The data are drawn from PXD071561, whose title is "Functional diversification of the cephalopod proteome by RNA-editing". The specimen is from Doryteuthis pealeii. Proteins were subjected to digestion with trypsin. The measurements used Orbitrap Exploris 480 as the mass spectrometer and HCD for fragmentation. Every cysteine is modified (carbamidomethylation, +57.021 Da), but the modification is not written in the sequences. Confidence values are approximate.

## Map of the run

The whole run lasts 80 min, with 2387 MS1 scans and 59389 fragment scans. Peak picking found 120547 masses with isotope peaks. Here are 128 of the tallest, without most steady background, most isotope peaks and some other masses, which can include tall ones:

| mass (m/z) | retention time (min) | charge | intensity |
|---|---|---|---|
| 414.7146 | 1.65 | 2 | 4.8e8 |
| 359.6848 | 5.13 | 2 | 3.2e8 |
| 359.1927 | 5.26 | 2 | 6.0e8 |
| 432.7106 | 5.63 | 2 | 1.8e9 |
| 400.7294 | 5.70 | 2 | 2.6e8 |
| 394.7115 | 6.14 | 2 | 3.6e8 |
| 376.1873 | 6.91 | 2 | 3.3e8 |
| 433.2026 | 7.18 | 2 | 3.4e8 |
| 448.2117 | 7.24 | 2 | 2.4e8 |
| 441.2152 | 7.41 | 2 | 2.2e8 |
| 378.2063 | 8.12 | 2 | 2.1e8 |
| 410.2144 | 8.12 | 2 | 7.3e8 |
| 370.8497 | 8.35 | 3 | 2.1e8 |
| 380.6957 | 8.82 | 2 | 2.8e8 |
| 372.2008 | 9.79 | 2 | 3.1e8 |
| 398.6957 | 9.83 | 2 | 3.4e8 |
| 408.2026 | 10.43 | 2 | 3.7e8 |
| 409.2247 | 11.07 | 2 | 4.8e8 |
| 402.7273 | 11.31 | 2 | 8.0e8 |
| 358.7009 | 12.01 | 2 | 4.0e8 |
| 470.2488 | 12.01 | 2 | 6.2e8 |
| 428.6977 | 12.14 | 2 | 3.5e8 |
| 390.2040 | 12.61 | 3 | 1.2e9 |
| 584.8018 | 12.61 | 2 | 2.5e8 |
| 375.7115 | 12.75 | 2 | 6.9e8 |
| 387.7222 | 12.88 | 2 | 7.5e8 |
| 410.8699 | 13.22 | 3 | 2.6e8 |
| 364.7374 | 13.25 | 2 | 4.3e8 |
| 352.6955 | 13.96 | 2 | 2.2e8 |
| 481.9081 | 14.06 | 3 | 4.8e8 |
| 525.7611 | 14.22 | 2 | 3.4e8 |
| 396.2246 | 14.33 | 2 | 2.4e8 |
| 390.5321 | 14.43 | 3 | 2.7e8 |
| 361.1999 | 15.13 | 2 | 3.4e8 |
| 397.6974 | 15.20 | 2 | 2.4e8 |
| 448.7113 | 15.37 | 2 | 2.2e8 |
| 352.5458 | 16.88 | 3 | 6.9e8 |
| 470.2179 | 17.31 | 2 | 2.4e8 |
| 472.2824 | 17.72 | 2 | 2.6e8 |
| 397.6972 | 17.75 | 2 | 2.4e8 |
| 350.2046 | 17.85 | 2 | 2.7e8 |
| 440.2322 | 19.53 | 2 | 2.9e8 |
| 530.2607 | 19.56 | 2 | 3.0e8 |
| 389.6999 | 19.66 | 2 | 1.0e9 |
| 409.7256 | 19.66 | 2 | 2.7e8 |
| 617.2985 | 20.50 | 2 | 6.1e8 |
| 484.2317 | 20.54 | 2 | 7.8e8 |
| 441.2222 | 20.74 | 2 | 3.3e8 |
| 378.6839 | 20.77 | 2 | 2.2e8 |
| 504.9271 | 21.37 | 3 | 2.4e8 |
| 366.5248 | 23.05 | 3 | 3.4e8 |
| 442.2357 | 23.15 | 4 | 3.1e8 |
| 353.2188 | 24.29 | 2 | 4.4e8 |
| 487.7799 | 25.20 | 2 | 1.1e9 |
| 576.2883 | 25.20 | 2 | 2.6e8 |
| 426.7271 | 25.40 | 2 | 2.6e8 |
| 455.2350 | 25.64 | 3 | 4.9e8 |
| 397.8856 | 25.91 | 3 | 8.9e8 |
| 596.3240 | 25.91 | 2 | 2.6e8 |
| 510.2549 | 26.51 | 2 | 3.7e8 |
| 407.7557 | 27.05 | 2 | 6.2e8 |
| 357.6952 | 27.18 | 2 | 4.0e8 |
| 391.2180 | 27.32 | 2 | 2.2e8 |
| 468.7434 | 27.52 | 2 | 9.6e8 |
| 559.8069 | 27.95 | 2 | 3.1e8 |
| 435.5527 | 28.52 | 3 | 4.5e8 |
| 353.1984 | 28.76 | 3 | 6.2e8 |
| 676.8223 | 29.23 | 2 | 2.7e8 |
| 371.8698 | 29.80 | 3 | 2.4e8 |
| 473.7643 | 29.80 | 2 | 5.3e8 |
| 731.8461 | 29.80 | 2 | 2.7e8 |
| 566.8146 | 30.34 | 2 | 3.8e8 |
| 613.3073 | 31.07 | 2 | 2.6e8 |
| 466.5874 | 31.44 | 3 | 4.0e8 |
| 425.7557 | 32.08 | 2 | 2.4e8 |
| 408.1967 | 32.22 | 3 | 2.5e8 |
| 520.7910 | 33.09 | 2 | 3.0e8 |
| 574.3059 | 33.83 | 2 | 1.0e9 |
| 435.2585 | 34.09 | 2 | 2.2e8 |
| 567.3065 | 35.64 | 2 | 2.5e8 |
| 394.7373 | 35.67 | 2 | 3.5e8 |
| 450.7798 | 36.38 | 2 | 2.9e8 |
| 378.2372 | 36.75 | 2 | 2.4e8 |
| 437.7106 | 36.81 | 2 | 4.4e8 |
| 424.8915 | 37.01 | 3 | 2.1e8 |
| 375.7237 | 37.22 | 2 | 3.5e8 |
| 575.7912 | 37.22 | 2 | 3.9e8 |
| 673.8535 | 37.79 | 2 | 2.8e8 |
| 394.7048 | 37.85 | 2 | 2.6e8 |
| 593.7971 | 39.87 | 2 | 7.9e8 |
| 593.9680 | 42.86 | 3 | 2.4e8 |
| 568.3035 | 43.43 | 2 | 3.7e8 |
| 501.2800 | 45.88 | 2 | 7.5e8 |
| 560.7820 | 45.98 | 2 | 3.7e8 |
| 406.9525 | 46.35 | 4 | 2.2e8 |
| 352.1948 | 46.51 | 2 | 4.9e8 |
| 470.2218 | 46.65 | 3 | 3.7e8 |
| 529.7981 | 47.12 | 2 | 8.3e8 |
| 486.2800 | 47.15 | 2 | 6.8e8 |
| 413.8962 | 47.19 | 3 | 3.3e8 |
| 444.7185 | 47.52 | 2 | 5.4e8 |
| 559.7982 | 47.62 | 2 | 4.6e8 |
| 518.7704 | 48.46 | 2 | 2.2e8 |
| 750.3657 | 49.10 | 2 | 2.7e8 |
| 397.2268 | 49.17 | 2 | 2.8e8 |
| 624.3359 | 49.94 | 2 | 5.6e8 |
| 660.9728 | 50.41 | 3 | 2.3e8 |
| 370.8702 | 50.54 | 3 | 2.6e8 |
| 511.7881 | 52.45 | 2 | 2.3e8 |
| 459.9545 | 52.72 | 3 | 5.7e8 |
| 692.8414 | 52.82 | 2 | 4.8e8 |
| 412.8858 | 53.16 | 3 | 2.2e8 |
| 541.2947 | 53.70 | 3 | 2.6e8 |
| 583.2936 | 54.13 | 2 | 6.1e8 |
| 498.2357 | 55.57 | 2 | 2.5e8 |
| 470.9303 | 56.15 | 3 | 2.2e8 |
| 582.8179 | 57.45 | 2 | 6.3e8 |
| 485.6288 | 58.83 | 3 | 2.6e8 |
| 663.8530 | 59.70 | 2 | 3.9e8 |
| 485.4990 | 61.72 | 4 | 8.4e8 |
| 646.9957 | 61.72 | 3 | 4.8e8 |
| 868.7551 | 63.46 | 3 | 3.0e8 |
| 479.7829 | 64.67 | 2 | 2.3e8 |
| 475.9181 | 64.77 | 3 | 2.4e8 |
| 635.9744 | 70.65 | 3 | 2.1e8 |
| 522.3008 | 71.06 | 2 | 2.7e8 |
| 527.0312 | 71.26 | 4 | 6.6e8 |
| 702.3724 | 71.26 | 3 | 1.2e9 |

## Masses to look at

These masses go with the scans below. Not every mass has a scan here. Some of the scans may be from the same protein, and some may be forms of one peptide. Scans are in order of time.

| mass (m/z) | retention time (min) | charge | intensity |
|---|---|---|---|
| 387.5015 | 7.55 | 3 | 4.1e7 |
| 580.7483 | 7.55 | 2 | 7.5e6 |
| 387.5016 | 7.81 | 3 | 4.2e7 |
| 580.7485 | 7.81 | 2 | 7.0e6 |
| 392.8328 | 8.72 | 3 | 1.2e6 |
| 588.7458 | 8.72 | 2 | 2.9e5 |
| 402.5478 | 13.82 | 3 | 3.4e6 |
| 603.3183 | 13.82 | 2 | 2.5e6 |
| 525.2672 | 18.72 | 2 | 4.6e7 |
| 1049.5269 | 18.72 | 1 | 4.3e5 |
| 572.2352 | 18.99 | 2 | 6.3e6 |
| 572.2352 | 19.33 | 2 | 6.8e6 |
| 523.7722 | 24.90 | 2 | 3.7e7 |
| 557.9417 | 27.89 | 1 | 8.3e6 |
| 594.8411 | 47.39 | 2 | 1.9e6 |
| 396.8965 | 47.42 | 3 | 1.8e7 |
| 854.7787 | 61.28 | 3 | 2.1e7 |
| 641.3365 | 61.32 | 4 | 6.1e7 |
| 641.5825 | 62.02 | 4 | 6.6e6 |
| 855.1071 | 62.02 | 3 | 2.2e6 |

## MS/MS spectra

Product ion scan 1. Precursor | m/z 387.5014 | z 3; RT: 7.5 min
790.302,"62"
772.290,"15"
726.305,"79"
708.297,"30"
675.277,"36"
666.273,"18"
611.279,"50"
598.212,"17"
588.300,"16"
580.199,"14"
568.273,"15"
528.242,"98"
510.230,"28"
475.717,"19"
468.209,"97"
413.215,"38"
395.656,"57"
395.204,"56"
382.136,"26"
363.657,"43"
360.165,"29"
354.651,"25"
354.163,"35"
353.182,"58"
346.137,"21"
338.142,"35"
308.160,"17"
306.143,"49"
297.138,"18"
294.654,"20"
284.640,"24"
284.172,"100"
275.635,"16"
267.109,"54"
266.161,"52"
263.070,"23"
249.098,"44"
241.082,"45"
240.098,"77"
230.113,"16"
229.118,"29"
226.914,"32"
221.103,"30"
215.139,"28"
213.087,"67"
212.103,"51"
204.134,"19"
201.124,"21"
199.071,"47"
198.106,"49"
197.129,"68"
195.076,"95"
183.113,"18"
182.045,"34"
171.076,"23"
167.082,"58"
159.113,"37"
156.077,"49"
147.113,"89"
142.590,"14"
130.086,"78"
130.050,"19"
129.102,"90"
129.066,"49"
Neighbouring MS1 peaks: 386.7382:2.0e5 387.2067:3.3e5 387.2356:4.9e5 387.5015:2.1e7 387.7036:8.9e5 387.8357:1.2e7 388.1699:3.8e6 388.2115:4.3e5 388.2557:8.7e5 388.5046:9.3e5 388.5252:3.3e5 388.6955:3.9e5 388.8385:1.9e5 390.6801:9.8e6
Top candidate: QELDM[Oxidation]DEHK (prob. 0.99)
Fragment matches: y1-H2O (129.10); y1-NH3 (130.09); y2 2+ (142.59); y1 (147.11); y3-H2O 2+ (198.11); internal LD-CO (201.12); internal LD (229.12); a2 (230.11); b2-H2O (240.10); b2-NH3 (241.08); internal EH-H2O (249.10); internal DM[Oxidation] (263.07); y2-H2O (266.16); internal EH (267.11); y2 (284.17); y5-CH4SO 2+ (306.14); y5 2+ (338.14); b3-H2O (353.18); b3-NH3 (354.16); y6-CH4SO 2+ (363.66); internal DEH (382.14); y3-H2O (395.20); y6 2+ (395.66); y3 (413.22); b4-H2O (468.21); y4-H2O (510.23); y4 (528.24); y5-CH4SO (611.28); y5 (675.28); y6-CH4SO (726.31); y6-H2O (772.29); y6 (790.30)

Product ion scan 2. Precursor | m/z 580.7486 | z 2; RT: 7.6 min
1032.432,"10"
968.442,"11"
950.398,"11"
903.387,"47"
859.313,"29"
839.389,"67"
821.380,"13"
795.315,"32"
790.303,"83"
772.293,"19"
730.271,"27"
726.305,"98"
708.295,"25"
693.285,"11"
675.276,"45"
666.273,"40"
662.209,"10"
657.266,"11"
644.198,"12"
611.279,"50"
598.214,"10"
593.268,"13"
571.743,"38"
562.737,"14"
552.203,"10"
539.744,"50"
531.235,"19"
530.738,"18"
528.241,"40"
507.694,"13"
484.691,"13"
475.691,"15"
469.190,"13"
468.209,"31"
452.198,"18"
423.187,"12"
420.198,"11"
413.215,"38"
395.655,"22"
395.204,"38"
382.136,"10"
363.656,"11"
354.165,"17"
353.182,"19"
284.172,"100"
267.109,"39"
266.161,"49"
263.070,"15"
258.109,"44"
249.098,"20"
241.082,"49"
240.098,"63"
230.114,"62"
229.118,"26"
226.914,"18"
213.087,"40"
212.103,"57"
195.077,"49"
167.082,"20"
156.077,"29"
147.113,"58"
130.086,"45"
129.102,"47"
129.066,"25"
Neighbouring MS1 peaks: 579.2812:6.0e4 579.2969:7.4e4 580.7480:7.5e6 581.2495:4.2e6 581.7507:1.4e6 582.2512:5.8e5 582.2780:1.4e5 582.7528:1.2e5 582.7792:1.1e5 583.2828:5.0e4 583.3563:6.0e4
Same neutral mass as scan 1, in a different charge state and at about the same time. The peaks in common include scan 1's y1, y2, y3, y4, y5, y6 and y6 2+.
Top candidate: QELDM[Oxidation]DEHK (prob. 0.99)
Fragment matches: y1-H2O (129.10); y1-NH3 (130.09); y1 (147.11); internal LD (229.12); a2 (230.11); b2-H2O (240.10); b2-NH3 (241.08); internal EH-H2O (249.10); b2 (258.11); internal DM[Oxidation] (263.07); y2-H2O (266.16); internal EH (267.11); y2 (284.17); b3-H2O (353.18); b3-NH3 (354.17); y6-CH4SO 2+ (363.66); internal DEH (382.14); y3-H2O (395.20); y6 2+ (395.66); y3 (413.22); y7-CH4SO 2+ (420.20); y7 2+ (452.20); b4-H2O (468.21); b4-NH3 (469.19); b8 2+ (507.69); y4 (528.24); prec-H2O 2+ (571.74); y5-CH4SO (611.28); y5-H2O (657.27); y5 (675.28); y6-CH4SO (726.31); b6-H2O (730.27); y6-H2O (772.29); y6 (790.30); y7-CH4SO (839.39); b7-H2O (859.31); y7 (903.39); y8 (1032.43)

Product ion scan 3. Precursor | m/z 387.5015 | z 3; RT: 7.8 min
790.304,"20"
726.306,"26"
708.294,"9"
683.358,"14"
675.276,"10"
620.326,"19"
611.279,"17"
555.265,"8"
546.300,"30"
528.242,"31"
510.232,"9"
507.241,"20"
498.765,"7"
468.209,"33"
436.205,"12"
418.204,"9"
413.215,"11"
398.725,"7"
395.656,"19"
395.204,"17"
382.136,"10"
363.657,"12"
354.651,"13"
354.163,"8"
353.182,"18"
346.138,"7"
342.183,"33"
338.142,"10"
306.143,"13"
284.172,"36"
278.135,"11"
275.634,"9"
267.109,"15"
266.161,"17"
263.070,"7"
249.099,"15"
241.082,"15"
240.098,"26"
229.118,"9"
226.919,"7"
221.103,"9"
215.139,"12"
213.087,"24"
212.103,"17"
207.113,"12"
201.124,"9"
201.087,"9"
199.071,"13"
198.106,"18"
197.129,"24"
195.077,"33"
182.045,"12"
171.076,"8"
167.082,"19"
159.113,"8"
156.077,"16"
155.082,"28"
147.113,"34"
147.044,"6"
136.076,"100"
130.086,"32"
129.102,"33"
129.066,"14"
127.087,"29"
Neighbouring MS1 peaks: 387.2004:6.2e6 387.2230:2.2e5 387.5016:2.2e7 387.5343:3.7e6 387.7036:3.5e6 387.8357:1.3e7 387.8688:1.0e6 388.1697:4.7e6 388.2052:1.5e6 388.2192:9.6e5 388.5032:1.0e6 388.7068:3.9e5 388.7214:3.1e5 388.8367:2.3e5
Same neutral mass as scan 2, at another charge and at about the same time. Recurring here: scan 2's y1, y2, y3, y4, y5, y6 and y6 2+.
Top candidate: QELDM[Oxidation]DEHK (prob. 0.99)
Fragment matches: y1-H2O (129.10); y1-NH3 (130.09); y1 (147.11); y3-H2O 2+ (198.11); y3 2+ (207.11); b2-H2O (240.10); b2-NH3 (241.08); y2-H2O (266.16); y2 (284.17); y5-CH4SO 2+ (306.14); y5 2+ (338.14); b3-H2O (353.18); b3-NH3 (354.16); y6-CH4SO 2+ (363.66); internal DEH (382.14); y3-H2O (395.20); y6 2+ (395.66); y3 (413.22); b4-H2O (468.21); y4-H2O (510.23); y4 (528.24); y5-CH4SO (611.28); y5 (675.28); y6-CH4SO (726.31); y6 (790.30)

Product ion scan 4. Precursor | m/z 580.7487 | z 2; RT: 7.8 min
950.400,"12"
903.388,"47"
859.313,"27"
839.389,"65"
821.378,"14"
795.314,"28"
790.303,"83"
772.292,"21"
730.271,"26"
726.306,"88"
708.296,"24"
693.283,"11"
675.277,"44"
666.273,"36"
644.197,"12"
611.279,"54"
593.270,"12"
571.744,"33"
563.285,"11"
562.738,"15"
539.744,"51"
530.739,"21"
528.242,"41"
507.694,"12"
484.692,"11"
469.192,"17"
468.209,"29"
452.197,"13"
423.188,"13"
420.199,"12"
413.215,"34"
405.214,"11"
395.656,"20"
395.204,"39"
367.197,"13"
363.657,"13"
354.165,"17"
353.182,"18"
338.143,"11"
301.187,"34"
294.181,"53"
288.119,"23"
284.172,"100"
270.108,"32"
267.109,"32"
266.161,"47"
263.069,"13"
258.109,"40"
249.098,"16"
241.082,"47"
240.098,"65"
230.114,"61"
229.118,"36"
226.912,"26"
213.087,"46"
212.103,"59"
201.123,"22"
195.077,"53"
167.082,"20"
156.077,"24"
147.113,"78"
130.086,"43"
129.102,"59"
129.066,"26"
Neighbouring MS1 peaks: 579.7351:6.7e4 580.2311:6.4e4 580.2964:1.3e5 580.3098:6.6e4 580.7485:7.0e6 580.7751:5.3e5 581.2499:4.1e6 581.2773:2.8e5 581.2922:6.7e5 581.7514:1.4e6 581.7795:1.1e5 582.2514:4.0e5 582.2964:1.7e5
The same neutral mass as scan 3, in a different charge state and at about the same time. The peaks in common include scan 3's y1, y2, y3, y4, y5, y5 2+, y6 and y6 2+.
Top candidate: QELDM[Oxidation]DEHK (prob. 0.99)
Fragment matches: y1-H2O (129.10); y1-NH3 (130.09); y1 (147.11); internal LD-CO (201.12); internal LD (229.12); a2 (230.11); b2-H2O (240.10); b2-NH3 (241.08); internal EH-H2O (249.10); b2 (258.11); internal DM[Oxidation] (263.07); y2-H2O (266.16); internal EH (267.11); y2 (284.17); y5 2+ (338.14); b3-H2O (353.18); b3-NH3 (354.17); y6-CH4SO 2+ (363.66); y3-H2O (395.20); y6 2+ (395.66); y3 (413.22); y7-CH4SO 2+ (420.20); y7 2+ (452.20); b4-H2O (468.21); b4-NH3 (469.19); b8 2+ (507.69); y4 (528.24); prec-H2O 2+ (571.74); y5-CH4SO (611.28); y5 (675.28); y6-CH4SO (726.31); b6-H2O (730.27); y6-H2O (772.29); y6 (790.30); y7-CH4SO (839.39); b7-H2O (859.31); y7 (903.39)

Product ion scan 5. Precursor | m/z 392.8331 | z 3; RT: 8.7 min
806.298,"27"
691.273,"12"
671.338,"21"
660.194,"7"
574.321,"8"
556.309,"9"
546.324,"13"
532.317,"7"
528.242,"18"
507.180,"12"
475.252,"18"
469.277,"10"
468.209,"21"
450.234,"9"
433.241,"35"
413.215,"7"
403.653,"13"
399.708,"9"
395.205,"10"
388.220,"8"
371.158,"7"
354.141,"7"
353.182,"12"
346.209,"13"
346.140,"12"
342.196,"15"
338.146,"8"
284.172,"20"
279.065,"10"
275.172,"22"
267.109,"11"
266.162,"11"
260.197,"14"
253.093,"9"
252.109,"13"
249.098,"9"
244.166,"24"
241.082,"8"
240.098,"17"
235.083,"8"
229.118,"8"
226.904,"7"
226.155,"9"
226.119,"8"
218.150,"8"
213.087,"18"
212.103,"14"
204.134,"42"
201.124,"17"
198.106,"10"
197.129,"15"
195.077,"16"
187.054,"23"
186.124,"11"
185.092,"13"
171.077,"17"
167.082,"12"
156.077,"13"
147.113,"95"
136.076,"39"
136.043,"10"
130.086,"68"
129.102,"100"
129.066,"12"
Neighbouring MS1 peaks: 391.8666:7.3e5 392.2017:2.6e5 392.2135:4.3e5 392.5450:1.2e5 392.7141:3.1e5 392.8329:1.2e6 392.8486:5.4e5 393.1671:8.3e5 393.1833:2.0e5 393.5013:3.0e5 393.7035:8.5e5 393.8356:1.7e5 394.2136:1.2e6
Against scan 4, this peptide measures about 15.99 Da heavier. The peaks in common include that scan's y1, y2, y3 and y4. Shifted by that mass, divided by the ion's charge: that scan's y5 to 691.27, y5 2+ to 346.14, y6 to 806.30, y6 2+ to 403.65.
Top candidate: QELDM[Dioxidation]DEHK (prob. 0.90)
Fragment matches: y1-H2O (129.10); y1-NH3 (130.09); y1 (147.11); y3-H2O 2+ (198.11); b2-H2O (240.10); b2-NH3 (241.08); y2-H2O (266.16); y2 (284.17); y5 2+ (346.14); b3-H2O (353.18); y3-H2O (395.21); y6 2+ (403.65); y3 (413.22); b4-H2O (468.21); b8-NH3 2+ (507.18); y4 (528.24); y5 (691.27); y6 (806.30)

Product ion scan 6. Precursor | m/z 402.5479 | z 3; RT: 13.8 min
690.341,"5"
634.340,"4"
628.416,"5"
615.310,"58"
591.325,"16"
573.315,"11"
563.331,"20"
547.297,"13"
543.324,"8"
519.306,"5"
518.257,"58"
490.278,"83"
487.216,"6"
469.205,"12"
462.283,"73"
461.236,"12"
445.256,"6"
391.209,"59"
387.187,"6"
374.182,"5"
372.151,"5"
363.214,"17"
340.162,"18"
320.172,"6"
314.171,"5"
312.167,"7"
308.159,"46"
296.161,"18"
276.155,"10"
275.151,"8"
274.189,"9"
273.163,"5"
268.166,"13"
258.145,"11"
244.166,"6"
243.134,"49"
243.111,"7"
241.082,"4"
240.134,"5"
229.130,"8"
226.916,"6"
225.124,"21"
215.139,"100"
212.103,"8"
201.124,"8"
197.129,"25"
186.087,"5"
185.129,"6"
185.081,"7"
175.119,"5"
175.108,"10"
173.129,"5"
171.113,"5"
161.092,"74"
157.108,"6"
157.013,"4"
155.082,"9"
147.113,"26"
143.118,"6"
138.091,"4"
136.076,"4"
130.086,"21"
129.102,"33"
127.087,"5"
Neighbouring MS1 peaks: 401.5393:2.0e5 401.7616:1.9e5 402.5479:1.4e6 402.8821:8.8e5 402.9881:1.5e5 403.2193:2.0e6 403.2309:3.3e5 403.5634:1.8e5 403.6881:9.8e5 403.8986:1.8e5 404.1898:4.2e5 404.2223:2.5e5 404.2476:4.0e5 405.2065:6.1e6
Top candidate: RYAVTPGGQEK (prob. 0.99)
Fragment matches: internal PG-CO (127.09); y1-H2O (129.10); y1-NH3 (130.09); Y immonium (136.08); internal AV-CO (143.12); y1 (147.11); internal PG (155.08); internal AV (171.11); internal VT-CO (173.13); internal GQ (186.09); internal VT (201.12); internal PGG (212.10); internal GGQ (243.11); y2-H2O (258.15); y2 (276.16); y9 3+ (296.16); y6 2+ (308.16); b2 (320.17); internal PGGQ (340.16); a3 (363.21); internal GGQE (372.15); b3-NH3 (374.18); y3-NH3 (387.19); b3 (391.21); y4 (461.24); a4 (462.28); internal PGGQE (469.21); b4 (490.28); y5 (518.26); a5 (563.33); b5-H2O (573.32); b5 (591.33); y6 (615.31)

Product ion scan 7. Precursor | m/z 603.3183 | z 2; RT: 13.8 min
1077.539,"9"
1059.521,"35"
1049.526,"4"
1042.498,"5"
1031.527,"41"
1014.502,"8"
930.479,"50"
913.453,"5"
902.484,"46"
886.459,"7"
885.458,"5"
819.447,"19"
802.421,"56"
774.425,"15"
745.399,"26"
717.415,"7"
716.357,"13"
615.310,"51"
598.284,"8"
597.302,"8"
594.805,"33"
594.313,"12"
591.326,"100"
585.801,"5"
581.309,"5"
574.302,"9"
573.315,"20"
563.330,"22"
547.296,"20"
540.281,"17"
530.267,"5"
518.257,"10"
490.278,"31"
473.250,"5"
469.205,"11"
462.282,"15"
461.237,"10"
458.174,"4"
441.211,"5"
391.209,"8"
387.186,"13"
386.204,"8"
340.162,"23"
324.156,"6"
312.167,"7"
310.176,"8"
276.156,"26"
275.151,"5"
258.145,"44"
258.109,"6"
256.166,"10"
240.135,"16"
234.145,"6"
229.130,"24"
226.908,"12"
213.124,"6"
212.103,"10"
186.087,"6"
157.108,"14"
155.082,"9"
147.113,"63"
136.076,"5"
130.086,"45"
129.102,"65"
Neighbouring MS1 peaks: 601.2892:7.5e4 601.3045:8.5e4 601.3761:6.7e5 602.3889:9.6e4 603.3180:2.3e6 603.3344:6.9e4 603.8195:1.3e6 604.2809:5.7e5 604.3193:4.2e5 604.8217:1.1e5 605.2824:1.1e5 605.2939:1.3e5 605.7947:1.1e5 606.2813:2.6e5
The same neutral mass as scan 6, in a different charge state and at about the same time. The peaks in common include scan 6's b3, b4, b5, y1, y2, y4, y5 and y6.
Top candidate: RYAVTPGGQEK (prob. 0.99)
Fragment matches: y1-H2O (129.10); y1-NH3 (130.09); Y immonium (136.08); y1 (147.11); internal PG (155.08); internal GQ (186.09); internal PGG (212.10); internal QE (258.11); y2-H2O (258.15); y2 (276.16); internal PGGQ (340.16); y3-H2O (386.20); y3-NH3 (387.19); b3 (391.21); y4 (461.24); a4 (462.28); internal PGGQE (469.21); b4-NH3 (473.25); b4 (490.28); y5 (518.26); b10 2+ (530.27); a5 (563.33); b5-H2O (573.32); b5-NH3 (574.30); b5 (591.33); prec-H2O 2+ (594.31); prec-NH3 2+ (594.81); y6-H2O (597.30); y6-NH3 (598.28); y6 (615.31); y7 (716.36); b7 (745.40); a8 (774.43); b8 (802.42); y9 (886.46); a9 (902.48); b9-NH3 (913.45); b9 (930.48); a10 (1031.53); b10-NH3 (1042.50); y10 (1049.53); b10 (1059.52)

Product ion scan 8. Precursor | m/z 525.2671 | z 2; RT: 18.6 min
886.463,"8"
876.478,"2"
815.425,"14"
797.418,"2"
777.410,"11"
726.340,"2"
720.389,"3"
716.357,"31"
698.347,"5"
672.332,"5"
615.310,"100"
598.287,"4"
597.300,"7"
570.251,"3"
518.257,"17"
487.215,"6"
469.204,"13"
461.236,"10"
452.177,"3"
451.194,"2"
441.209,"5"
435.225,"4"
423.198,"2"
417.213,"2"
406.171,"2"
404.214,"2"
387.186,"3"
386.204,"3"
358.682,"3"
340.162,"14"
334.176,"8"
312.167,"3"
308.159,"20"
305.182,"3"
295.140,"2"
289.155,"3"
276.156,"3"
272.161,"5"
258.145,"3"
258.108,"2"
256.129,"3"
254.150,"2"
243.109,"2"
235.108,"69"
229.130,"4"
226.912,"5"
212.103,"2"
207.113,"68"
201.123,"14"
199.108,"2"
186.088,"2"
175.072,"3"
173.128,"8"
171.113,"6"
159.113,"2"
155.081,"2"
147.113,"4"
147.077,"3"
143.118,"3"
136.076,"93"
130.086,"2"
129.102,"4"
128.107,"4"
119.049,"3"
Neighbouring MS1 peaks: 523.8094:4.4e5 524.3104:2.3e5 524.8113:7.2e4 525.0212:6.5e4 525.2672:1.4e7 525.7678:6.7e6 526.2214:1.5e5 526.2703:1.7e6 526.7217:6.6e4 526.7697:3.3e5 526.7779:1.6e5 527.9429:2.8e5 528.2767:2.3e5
Against scan 6, the neutral mass is about 156.10 Da lighter. The peaks in common include scan 6's y1, y2, y4, y5, y6 and y6 2+. Shifted by that mass: scan 6's b3 to 235.11 (b2 here), b4 to 334.18 (b3 here), b5 to 435.23 (b4 here).
Top candidate: YAVTPGGQEK (prob. 0.99)
Fragment matches: y1-H2O (129.10); y1-NH3 (130.09); Y immonium (136.08); internal AV-CO (143.12); y1 (147.11); internal PG (155.08); internal AV (171.11); internal VT-CO (173.13); internal GQ (186.09); internal TP (199.11); internal VT (201.12); a2 (207.11); internal PGG (212.10); b2 (235.11); internal GGQ (243.11); internal AVT-H2O (254.15); internal TPG (256.13); internal QE (258.11); y2-H2O (258.15); internal AVT (272.16); y2 (276.16); y6 2+ (308.16); b3 (334.18); internal PGGQ (340.16); y7 2+ (358.68); y3-H2O (386.20); y3-NH3 (387.19); y3 (404.21); b4-H2O (417.21); b4 (435.23); y4 (461.24); internal PGGQE (469.20); y5 (518.26); y6-H2O (597.30); y6-NH3 (598.29); y6 (615.31); y7-H2O (698.35); y7 (716.36); y8-H2O (797.42); y8 (815.43); y9 (886.46)

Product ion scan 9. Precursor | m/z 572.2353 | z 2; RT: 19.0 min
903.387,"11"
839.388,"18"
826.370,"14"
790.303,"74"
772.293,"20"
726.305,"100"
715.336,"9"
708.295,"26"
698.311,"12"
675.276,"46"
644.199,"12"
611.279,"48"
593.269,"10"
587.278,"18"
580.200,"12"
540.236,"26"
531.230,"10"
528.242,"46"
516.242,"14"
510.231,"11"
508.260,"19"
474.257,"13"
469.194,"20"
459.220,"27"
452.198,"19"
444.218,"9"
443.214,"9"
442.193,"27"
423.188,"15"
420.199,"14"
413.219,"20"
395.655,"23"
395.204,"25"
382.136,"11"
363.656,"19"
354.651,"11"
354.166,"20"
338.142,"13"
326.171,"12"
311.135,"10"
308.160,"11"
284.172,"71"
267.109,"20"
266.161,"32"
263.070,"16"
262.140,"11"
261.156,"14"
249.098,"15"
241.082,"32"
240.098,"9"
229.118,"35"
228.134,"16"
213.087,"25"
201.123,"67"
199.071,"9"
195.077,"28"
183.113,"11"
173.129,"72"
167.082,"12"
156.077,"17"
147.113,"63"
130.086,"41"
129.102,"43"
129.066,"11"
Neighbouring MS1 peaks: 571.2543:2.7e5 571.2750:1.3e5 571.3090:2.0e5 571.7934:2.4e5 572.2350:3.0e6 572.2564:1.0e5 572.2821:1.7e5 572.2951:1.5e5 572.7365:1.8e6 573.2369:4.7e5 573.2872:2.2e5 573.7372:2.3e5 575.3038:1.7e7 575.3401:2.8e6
Against scan 1, the neutral mass is about 17.03 Da lighter. The peaks in common include that scan's y1, y2, y3, y4, y5, y5 2+, y6 and y6 2+.
Top candidate: [Gln->pyro-Glu]-QELDM[Oxidation]DEHK (prob. 0.99)
Fragment matches: y1-H2O (129.10); y1-NH3 (130.09); y1 (147.11); a2 (213.09); b2 (241.08); y2-H2O (266.16); y2 (284.17); a3 (326.17); y5 2+ (338.14); b3 (354.17); y6-CH4SO 2+ (363.66); internal DEH (382.14); y3-H2O (395.20); y6 2+ (395.66); y3 (413.22); y7-CH4SO 2+ (420.20); y7 2+ (452.20); b4 (469.19); y4-H2O (510.23); y4 (528.24); prec-CH4SO 2+ (540.24); y5-CH4SO (611.28); y5 (675.28); y6-CH4SO (726.31); y6-H2O (772.29); y6 (790.30); y7-CH4SO (839.39); y7 (903.39)

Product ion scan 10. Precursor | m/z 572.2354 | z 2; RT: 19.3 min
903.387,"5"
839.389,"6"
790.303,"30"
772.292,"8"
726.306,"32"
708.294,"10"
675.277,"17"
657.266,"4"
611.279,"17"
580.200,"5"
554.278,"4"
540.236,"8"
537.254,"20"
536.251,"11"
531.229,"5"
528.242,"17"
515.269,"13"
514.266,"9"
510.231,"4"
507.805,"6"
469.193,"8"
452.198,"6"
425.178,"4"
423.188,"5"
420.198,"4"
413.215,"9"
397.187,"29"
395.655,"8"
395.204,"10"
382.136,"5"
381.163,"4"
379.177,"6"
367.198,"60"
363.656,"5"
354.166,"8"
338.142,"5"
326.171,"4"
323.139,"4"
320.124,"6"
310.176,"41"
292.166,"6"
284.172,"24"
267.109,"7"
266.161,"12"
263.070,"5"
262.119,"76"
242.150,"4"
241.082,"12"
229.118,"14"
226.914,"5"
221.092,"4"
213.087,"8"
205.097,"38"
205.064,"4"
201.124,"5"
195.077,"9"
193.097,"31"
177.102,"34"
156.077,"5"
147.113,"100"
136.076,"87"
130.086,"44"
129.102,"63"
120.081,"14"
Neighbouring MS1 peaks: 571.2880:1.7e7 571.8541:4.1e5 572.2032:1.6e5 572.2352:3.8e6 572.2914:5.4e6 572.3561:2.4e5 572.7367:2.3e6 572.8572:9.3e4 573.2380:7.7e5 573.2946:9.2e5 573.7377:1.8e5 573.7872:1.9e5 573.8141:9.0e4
Same precursor as scan 9 and at about the same time. Recurring here: that scan's y3, y4, y5, y5 2+, y6, y6 2+, y7 and y7 2+.
Top candidate: [Gln->pyro-Glu]-QELDM[Oxidation]DEHK (prob. 0.99)
Fragment matches: y1-H2O (129.10); y1-NH3 (130.09); y1 (147.11); a2 (213.09); b2 (241.08); y2-H2O (266.16); y2 (284.17); a3 (326.17); y5 2+ (338.14); b3 (354.17); y6-CH4SO 2+ (363.66); internal DEH (382.14); y3-H2O (395.20); y6 2+ (395.66); y3 (413.22); y7-CH4SO 2+ (420.20); y7 2+ (452.20); b4 (469.19); y4-H2O (510.23); y4 (528.24); prec-CH4SO 2+ (540.24); y5-CH4SO (611.28); y5-H2O (657.27); y5 (675.28); y6-CH4SO (726.31); y6-H2O (772.29); y6 (790.30); y7-CH4SO (839.39); y7 (903.39)

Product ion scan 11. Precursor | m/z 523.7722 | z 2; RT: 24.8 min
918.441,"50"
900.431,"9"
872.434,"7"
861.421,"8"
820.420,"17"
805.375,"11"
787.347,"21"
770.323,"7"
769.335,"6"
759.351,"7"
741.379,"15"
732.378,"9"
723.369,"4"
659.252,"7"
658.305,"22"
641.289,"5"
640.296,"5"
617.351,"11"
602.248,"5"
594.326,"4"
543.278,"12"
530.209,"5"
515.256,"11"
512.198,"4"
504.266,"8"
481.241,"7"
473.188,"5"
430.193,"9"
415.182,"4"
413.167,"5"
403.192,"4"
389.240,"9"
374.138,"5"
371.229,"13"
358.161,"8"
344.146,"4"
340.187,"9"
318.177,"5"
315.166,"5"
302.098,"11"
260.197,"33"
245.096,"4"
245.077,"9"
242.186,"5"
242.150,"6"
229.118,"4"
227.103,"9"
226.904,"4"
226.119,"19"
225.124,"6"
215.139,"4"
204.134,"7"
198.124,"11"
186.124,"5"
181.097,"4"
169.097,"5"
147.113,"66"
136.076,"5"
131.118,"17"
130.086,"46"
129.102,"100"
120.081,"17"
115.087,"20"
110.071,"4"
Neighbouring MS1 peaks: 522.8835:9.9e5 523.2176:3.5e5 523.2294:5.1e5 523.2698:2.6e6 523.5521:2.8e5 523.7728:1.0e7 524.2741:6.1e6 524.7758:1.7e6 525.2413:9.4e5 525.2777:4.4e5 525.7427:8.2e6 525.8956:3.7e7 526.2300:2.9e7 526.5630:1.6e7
Top candidate: KGEDLDELK (prob. 0.99)
Fragment matches: y1-H2O (129.10); y1-NH3 (130.09); y1 (147.11); b2-NH3 (169.10); b2 (186.12); internal DL (229.12); y2-H2O (242.19); internal ED (245.08); y2 (260.20); internal GED (302.10); b3 (315.17); internal DLD (344.15); internal EDL (358.16); y3-H2O (371.23); y3 (389.24); b4-NH3 (413.17); internal GEDL (415.18); b4 (430.19); internal EDLD (473.19); y4 (504.27); prec-NH3 2+ (515.26); b5 (543.28); y5 (617.35); b6-H2O (640.30); b6 (658.31); y6 (732.38); a7 (759.35); b7-H2O (769.34); b7-NH3 (770.32); b7 (787.35); y7 (861.42); a8 (872.43); b8 (900.43); y8 (918.44)

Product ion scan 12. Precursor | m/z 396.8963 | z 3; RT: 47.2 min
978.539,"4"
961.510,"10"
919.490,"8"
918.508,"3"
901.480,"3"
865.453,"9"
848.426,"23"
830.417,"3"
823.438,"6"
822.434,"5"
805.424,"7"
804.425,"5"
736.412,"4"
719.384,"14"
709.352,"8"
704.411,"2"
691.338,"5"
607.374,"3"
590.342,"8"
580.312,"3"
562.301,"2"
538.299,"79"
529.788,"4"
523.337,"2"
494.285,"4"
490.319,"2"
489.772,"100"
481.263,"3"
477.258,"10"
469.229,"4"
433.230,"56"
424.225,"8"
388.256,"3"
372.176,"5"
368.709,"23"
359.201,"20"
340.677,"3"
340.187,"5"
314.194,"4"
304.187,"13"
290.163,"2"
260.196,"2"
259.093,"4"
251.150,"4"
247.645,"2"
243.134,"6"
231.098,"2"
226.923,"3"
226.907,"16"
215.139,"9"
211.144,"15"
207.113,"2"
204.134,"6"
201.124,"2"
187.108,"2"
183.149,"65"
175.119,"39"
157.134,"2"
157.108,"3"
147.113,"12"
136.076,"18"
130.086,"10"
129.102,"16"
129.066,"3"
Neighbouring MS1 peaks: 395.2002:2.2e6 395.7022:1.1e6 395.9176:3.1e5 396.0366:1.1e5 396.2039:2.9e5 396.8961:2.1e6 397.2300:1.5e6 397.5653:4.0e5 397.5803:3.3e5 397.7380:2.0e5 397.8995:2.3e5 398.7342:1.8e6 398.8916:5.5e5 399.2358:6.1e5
Top candidate: IPIEELYRR (prob. 0.99)
Fragment matches: Y immonium (136.08); y1-H2O (157.11); y1 (175.12); a2 (183.15); b2 (211.14); internal IE-CO (215.14); internal EE-CO (231.10); internal IE (243.13); y3 2+ (247.65); internal EE (259.09); y4 2+ (304.19); y2-NH3 (314.19); internal PIE (340.19); y8 3+ (359.20); y5 2+ (368.71); internal IEE (372.18); y6-H2O 2+ (424.23); y6 2+ (433.23); internal PIEE (469.23); y3-NH3 (477.26); y7-NH3 2+ (481.26); y7 2+ (489.77); y3 (494.29); y8-NH3 2+ (529.79); y8 2+ (538.30); internal ELYR (562.30); y4-NH3 (590.34); y4 (607.37); y5-NH3 (719.38); y5 (736.41); y6-NH3 (848.43); y6 (865.45); y7-NH3 (961.51); y7 (978.54)

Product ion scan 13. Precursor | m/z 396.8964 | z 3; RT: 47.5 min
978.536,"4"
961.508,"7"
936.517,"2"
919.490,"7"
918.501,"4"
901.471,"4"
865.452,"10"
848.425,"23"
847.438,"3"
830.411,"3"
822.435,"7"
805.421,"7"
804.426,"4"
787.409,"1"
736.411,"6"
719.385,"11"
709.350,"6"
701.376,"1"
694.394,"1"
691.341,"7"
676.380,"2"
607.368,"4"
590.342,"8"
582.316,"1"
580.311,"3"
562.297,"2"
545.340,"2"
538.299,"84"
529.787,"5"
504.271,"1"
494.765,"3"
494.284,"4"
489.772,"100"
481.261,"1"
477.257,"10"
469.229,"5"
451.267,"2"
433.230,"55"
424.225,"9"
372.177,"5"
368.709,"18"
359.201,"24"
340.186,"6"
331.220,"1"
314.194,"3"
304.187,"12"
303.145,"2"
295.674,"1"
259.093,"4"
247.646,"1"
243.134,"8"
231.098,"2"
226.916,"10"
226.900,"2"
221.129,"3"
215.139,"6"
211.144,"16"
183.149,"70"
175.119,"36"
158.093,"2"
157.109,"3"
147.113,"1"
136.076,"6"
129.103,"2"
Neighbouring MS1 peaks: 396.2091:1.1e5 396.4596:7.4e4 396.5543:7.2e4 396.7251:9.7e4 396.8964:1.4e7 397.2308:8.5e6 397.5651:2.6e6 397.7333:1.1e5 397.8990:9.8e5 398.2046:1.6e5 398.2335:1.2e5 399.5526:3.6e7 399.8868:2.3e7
The same precursor as scan 12 and at about the same time. The peaks in common include scan 12's y5, y5 2+, y6, y6 2+, y7, y7 2+, y8 2+ and y8 3+.
Top candidate: IPIEELYRR (prob. 0.99)
Fragment matches: Y immonium (136.08); y1-H2O (157.11); y1-NH3 (158.09); y1 (175.12); a2 (183.15); b2 (211.14); internal IE-CO (215.14); internal EE-CO (231.10); internal IE (243.13); y3 2+ (247.65); internal EE (259.09); y4-NH3 2+ (295.67); y4 2+ (304.19); y2-NH3 (314.19); y2 (331.22); internal PIE (340.19); y8 3+ (359.20); y5 2+ (368.71); internal IEE (372.18); y6-H2O 2+ (424.23); y6 2+ (433.23); internal PIEE (469.23); y3-NH3 (477.26); y7-NH3 2+ (481.26); y7 2+ (489.77); y3 (494.28); y8-NH3 2+ (529.79); y8 2+ (538.30); internal ELYR (562.30); b5 (582.32); y4-NH3 (590.34); y4 (607.37); y5-NH3 (719.39); y5 (736.41); y6-H2O (847.44); y6-NH3 (848.43); y6 (865.45); y7-NH3 (961.51); y7 (978.54)

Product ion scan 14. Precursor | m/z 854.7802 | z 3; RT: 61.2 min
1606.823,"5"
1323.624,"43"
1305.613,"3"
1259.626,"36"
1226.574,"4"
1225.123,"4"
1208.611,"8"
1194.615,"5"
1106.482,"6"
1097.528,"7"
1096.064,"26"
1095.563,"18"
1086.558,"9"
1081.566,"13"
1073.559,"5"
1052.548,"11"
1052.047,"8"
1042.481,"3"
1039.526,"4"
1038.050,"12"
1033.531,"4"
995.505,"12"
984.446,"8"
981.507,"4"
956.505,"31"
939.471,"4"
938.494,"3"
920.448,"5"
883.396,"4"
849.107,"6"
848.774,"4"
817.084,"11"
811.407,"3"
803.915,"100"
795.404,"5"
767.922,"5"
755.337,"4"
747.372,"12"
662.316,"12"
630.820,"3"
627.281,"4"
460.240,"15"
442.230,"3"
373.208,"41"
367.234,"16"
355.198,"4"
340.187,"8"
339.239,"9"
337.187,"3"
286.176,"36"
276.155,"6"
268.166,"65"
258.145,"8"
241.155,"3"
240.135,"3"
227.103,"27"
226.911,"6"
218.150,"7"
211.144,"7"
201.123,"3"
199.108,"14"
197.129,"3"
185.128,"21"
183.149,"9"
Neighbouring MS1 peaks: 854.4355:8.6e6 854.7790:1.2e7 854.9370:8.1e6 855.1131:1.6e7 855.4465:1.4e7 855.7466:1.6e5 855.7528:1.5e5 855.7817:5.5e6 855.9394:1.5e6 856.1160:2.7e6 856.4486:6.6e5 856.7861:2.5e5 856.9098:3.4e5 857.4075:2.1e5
Relative to scan 13, the neutral mass is about 1373.65 Da heavier. The peaks in common include that scan's b2. Shifted by that mass, divided by the ion's charge: that scan's y8 2+ to 1225.12 (y21 2+ here), y8 3+ to 817.08 (y21 3+ here).
Top candidate: IPIEELYRRYGTDPTQGLSPEK (prob. 0.90)
Fragment matches: a2 (183.15); b2 (211.14); y2-H2O (258.15); y2 (276.16); internal PIE (340.19); y3-H2O (355.20); y3 (373.21); y4-H2O (442.23); y4 (460.24); b13-NH3 2+ (795.40); b13 2+ (803.92); y21 3+ (817.08); prec-H2O 3+ (848.77); prec-NH3 3+ (849.11); y9-H2O (938.49); y9-NH3 (939.47); y9 (956.51); b17 2+ (995.51); b18 2+ (1052.05); b18 2+ M+1 (1052.55); b19-H2O 2+ (1086.56); b19 2+ (1095.56); b19 2+ M+1 (1096.06); b21 2+ (1208.61); y21 2+ (1225.12); b13 (1606.82)

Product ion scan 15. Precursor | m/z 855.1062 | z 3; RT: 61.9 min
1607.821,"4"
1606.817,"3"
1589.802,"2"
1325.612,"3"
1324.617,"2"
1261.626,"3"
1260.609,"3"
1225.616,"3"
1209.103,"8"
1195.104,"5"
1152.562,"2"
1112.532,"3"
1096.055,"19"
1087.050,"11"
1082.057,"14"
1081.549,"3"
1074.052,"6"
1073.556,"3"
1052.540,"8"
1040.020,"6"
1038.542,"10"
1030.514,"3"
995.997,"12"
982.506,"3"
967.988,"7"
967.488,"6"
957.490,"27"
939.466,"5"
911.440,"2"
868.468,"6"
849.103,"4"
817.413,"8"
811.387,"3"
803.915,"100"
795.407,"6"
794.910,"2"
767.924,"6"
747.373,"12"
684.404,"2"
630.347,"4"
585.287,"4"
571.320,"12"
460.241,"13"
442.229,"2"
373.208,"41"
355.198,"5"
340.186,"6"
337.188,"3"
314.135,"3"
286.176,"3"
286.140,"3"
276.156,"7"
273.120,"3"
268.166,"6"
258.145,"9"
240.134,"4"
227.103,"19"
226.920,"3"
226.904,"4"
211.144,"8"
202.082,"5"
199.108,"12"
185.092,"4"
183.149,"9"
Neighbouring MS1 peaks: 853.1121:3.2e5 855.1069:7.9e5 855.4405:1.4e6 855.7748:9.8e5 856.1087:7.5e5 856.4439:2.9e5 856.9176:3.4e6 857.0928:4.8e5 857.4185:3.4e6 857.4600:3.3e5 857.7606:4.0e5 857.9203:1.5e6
Compared with scan 14, this peptide measures about 0.98 Da heavier. The peaks in common include scan 14's b2, b13, b13 2+, y2, y3 and y4. Shifted by that mass, divided by the ion's charge: scan 14's b17 2+ to 996.00, b18 2+ to 1052.54, b19 2+ to 1096.06, b21 2+ to 1209.10, y9 to 957.49.
Top candidate: IPIEELYRRYGTDPTQ[Deamidated]GLSPEK (prob. 0.85); or something else (prob. 0.15)
Fragment matches: a2 (183.15); internal SP (185.09); internal PT (199.11); b2 (211.14); internal PE (227.10); y2-H2O (258.15); y2 (276.16); internal TDP (314.14); internal PIE (340.19); y3-H2O (355.20); y3 (373.21); y4-H2O (442.23); y4 (460.24); internal PTQ[Deamidated]GLS (585.29); y6 (630.35); b13-H2O 2+ (794.91); b13-NH3 2+ (795.41); b13 2+ (803.92); y21 3+ (817.41); prec-H2O 3+ (849.10); y9 (957.49); b16 2+ (967.49); b16 2+ M+1 (967.99); y17-H2O 2+ (982.51); b17 2+ (996.00); b18 2+ (1052.54); b19-H2O 2+ (1087.05); b19 2+ (1096.06); b21 2+ (1209.10); y21 2+ (1225.62); b13-NH3 (1589.80); b13 (1606.82); b13 M+1 (1607.82)

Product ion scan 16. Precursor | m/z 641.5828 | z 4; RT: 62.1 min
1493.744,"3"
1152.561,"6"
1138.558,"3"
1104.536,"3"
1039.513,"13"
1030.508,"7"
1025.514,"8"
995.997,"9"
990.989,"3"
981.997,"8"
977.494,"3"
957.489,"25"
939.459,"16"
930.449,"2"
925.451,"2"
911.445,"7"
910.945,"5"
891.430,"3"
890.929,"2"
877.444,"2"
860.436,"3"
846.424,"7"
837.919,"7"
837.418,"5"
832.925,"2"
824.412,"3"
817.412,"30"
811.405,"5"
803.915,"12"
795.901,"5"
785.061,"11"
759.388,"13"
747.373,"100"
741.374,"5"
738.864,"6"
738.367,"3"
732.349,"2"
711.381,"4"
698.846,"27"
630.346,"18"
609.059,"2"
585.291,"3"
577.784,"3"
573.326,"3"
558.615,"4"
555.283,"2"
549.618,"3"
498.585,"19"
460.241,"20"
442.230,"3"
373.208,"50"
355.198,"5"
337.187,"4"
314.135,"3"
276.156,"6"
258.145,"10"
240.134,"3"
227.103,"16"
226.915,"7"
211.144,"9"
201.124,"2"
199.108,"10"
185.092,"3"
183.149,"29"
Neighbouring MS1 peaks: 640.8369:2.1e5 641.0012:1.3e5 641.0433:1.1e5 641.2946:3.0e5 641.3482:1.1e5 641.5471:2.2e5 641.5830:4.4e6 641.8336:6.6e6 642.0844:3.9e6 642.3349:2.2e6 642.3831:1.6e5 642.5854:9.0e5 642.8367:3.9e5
Same neutral mass as scan 15, at another charge and at about the same time. Shared peaks include that scan's b13 2+, b17 2+, y2, y3, y4, y6, y9 and y21 3+.
Top candidate: IPIEELYRRYGTDPTQ[Deamidated]GLSPEK (prob. 0.99)
Fragment matches: a2 (183.15); internal SP (185.09); internal PT (199.11); internal LS (201.12); b2 (211.14); internal PE (227.10); y2-H2O (258.15); y2 (276.16); internal TDP (314.14); y3-H2O (355.20); y3 (373.21); y4-H2O (442.23); y4 (460.24); y5 (573.33); internal PTQ[Deamidated]GLS (585.29); y6 (630.35); y7-H2O (741.37); y19 3+ (747.37); y7 (759.39); y20 3+ (785.06); b13 2+ (803.92); y21 3+ (817.41); y8 (860.44); y9 (957.49); b17 2+ (996.00)

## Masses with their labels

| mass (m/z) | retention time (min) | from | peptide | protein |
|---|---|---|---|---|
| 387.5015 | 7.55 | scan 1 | QELDM[Oxidation]DEHK | Sodium/potassium-transporting ATPase subunit alpha (A4LAB2) |
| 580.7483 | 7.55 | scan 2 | QELDM[Oxidation]DEHK | Sodium/potassium-transporting ATPase subunit alpha (A4LAB2) |
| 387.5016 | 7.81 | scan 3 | QELDM[Oxidation]DEHK | Sodium/potassium-transporting ATPase subunit alpha (A4LAB2) |
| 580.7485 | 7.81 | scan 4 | QELDM[Oxidation]DEHK | Sodium/potassium-transporting ATPase subunit alpha (A4LAB2) |
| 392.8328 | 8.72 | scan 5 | QELDM[Dioxidation]DEHK | Sodium/potassium-transporting ATPase subunit alpha (A4LAB2) |
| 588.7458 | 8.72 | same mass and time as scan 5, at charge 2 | QELDM[Dioxidation]DEHK | Sodium/potassium-transporting ATPase subunit alpha (A4LAB2) |
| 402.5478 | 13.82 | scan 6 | RYAVTPGGQEK | Sodium/potassium-transporting ATPase subunit alpha (A4LAB2) |
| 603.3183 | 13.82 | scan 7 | RYAVTPGGQEK | Sodium/potassium-transporting ATPase subunit alpha (A4LAB2) |
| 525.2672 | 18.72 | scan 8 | YAVTPGGQEK | Sodium/potassium-transporting ATPase subunit alpha (A4LAB2) |
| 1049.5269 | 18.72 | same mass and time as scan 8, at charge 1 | YAVTPGGQEK | Sodium/potassium-transporting ATPase subunit alpha (A4LAB2) |
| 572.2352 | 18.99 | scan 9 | [Gln->pyro-Glu]-QELDM[Oxidation]DEHK | Sodium/potassium-transporting ATPase subunit alpha (A4LAB2) |
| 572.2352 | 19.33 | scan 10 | [Gln->pyro-Glu]-QELDM[Oxidation]DEHK | Sodium/potassium-transporting ATPase subunit alpha (A4LAB2) |
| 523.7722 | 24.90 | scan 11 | KGEDLDELK | Sodium/potassium-transporting ATPase subunit alpha (A4LAB2) |
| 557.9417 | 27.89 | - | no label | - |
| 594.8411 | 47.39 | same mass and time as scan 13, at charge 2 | IPIEELYRR | Sodium/potassium-transporting ATPase subunit alpha (A4LAB2) |
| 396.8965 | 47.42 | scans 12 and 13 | IPIEELYRR | Sodium/potassium-transporting ATPase subunit alpha (A4LAB2) |
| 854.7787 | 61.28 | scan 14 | IPIEELYRRYGTDPTQGLSPEK | Sodium/potassium-transporting ATPase subunit alpha (A4LAB2) |
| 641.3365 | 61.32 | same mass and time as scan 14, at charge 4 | IPIEELYRRYGTDPTQGLSPEK | Sodium/potassium-transporting ATPase subunit alpha (A4LAB2) |
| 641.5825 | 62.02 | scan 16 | IPIEELYRRYGTDPTQ[Deamidated]GLSPEK | Sodium/potassium-transporting ATPase subunit alpha (A4LAB2) |
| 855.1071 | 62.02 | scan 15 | IPIEELYRRYGTDPTQ[Deamidated]GLSPEK | Sodium/potassium-transporting ATPase subunit alpha (A4LAB2) |

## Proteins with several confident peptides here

- Scans 1, 2, 3, 4, 5, 6, 7, 8, 9, 10, 11, 12, 13, 14, 15 and 16: 6 peptides of Sodium/potassium-transporting ATPase subunit alpha (A4LAB2, Doryteuthis pealeii). These scans cover residues 18-28 and 33-72 of its 1028 residues.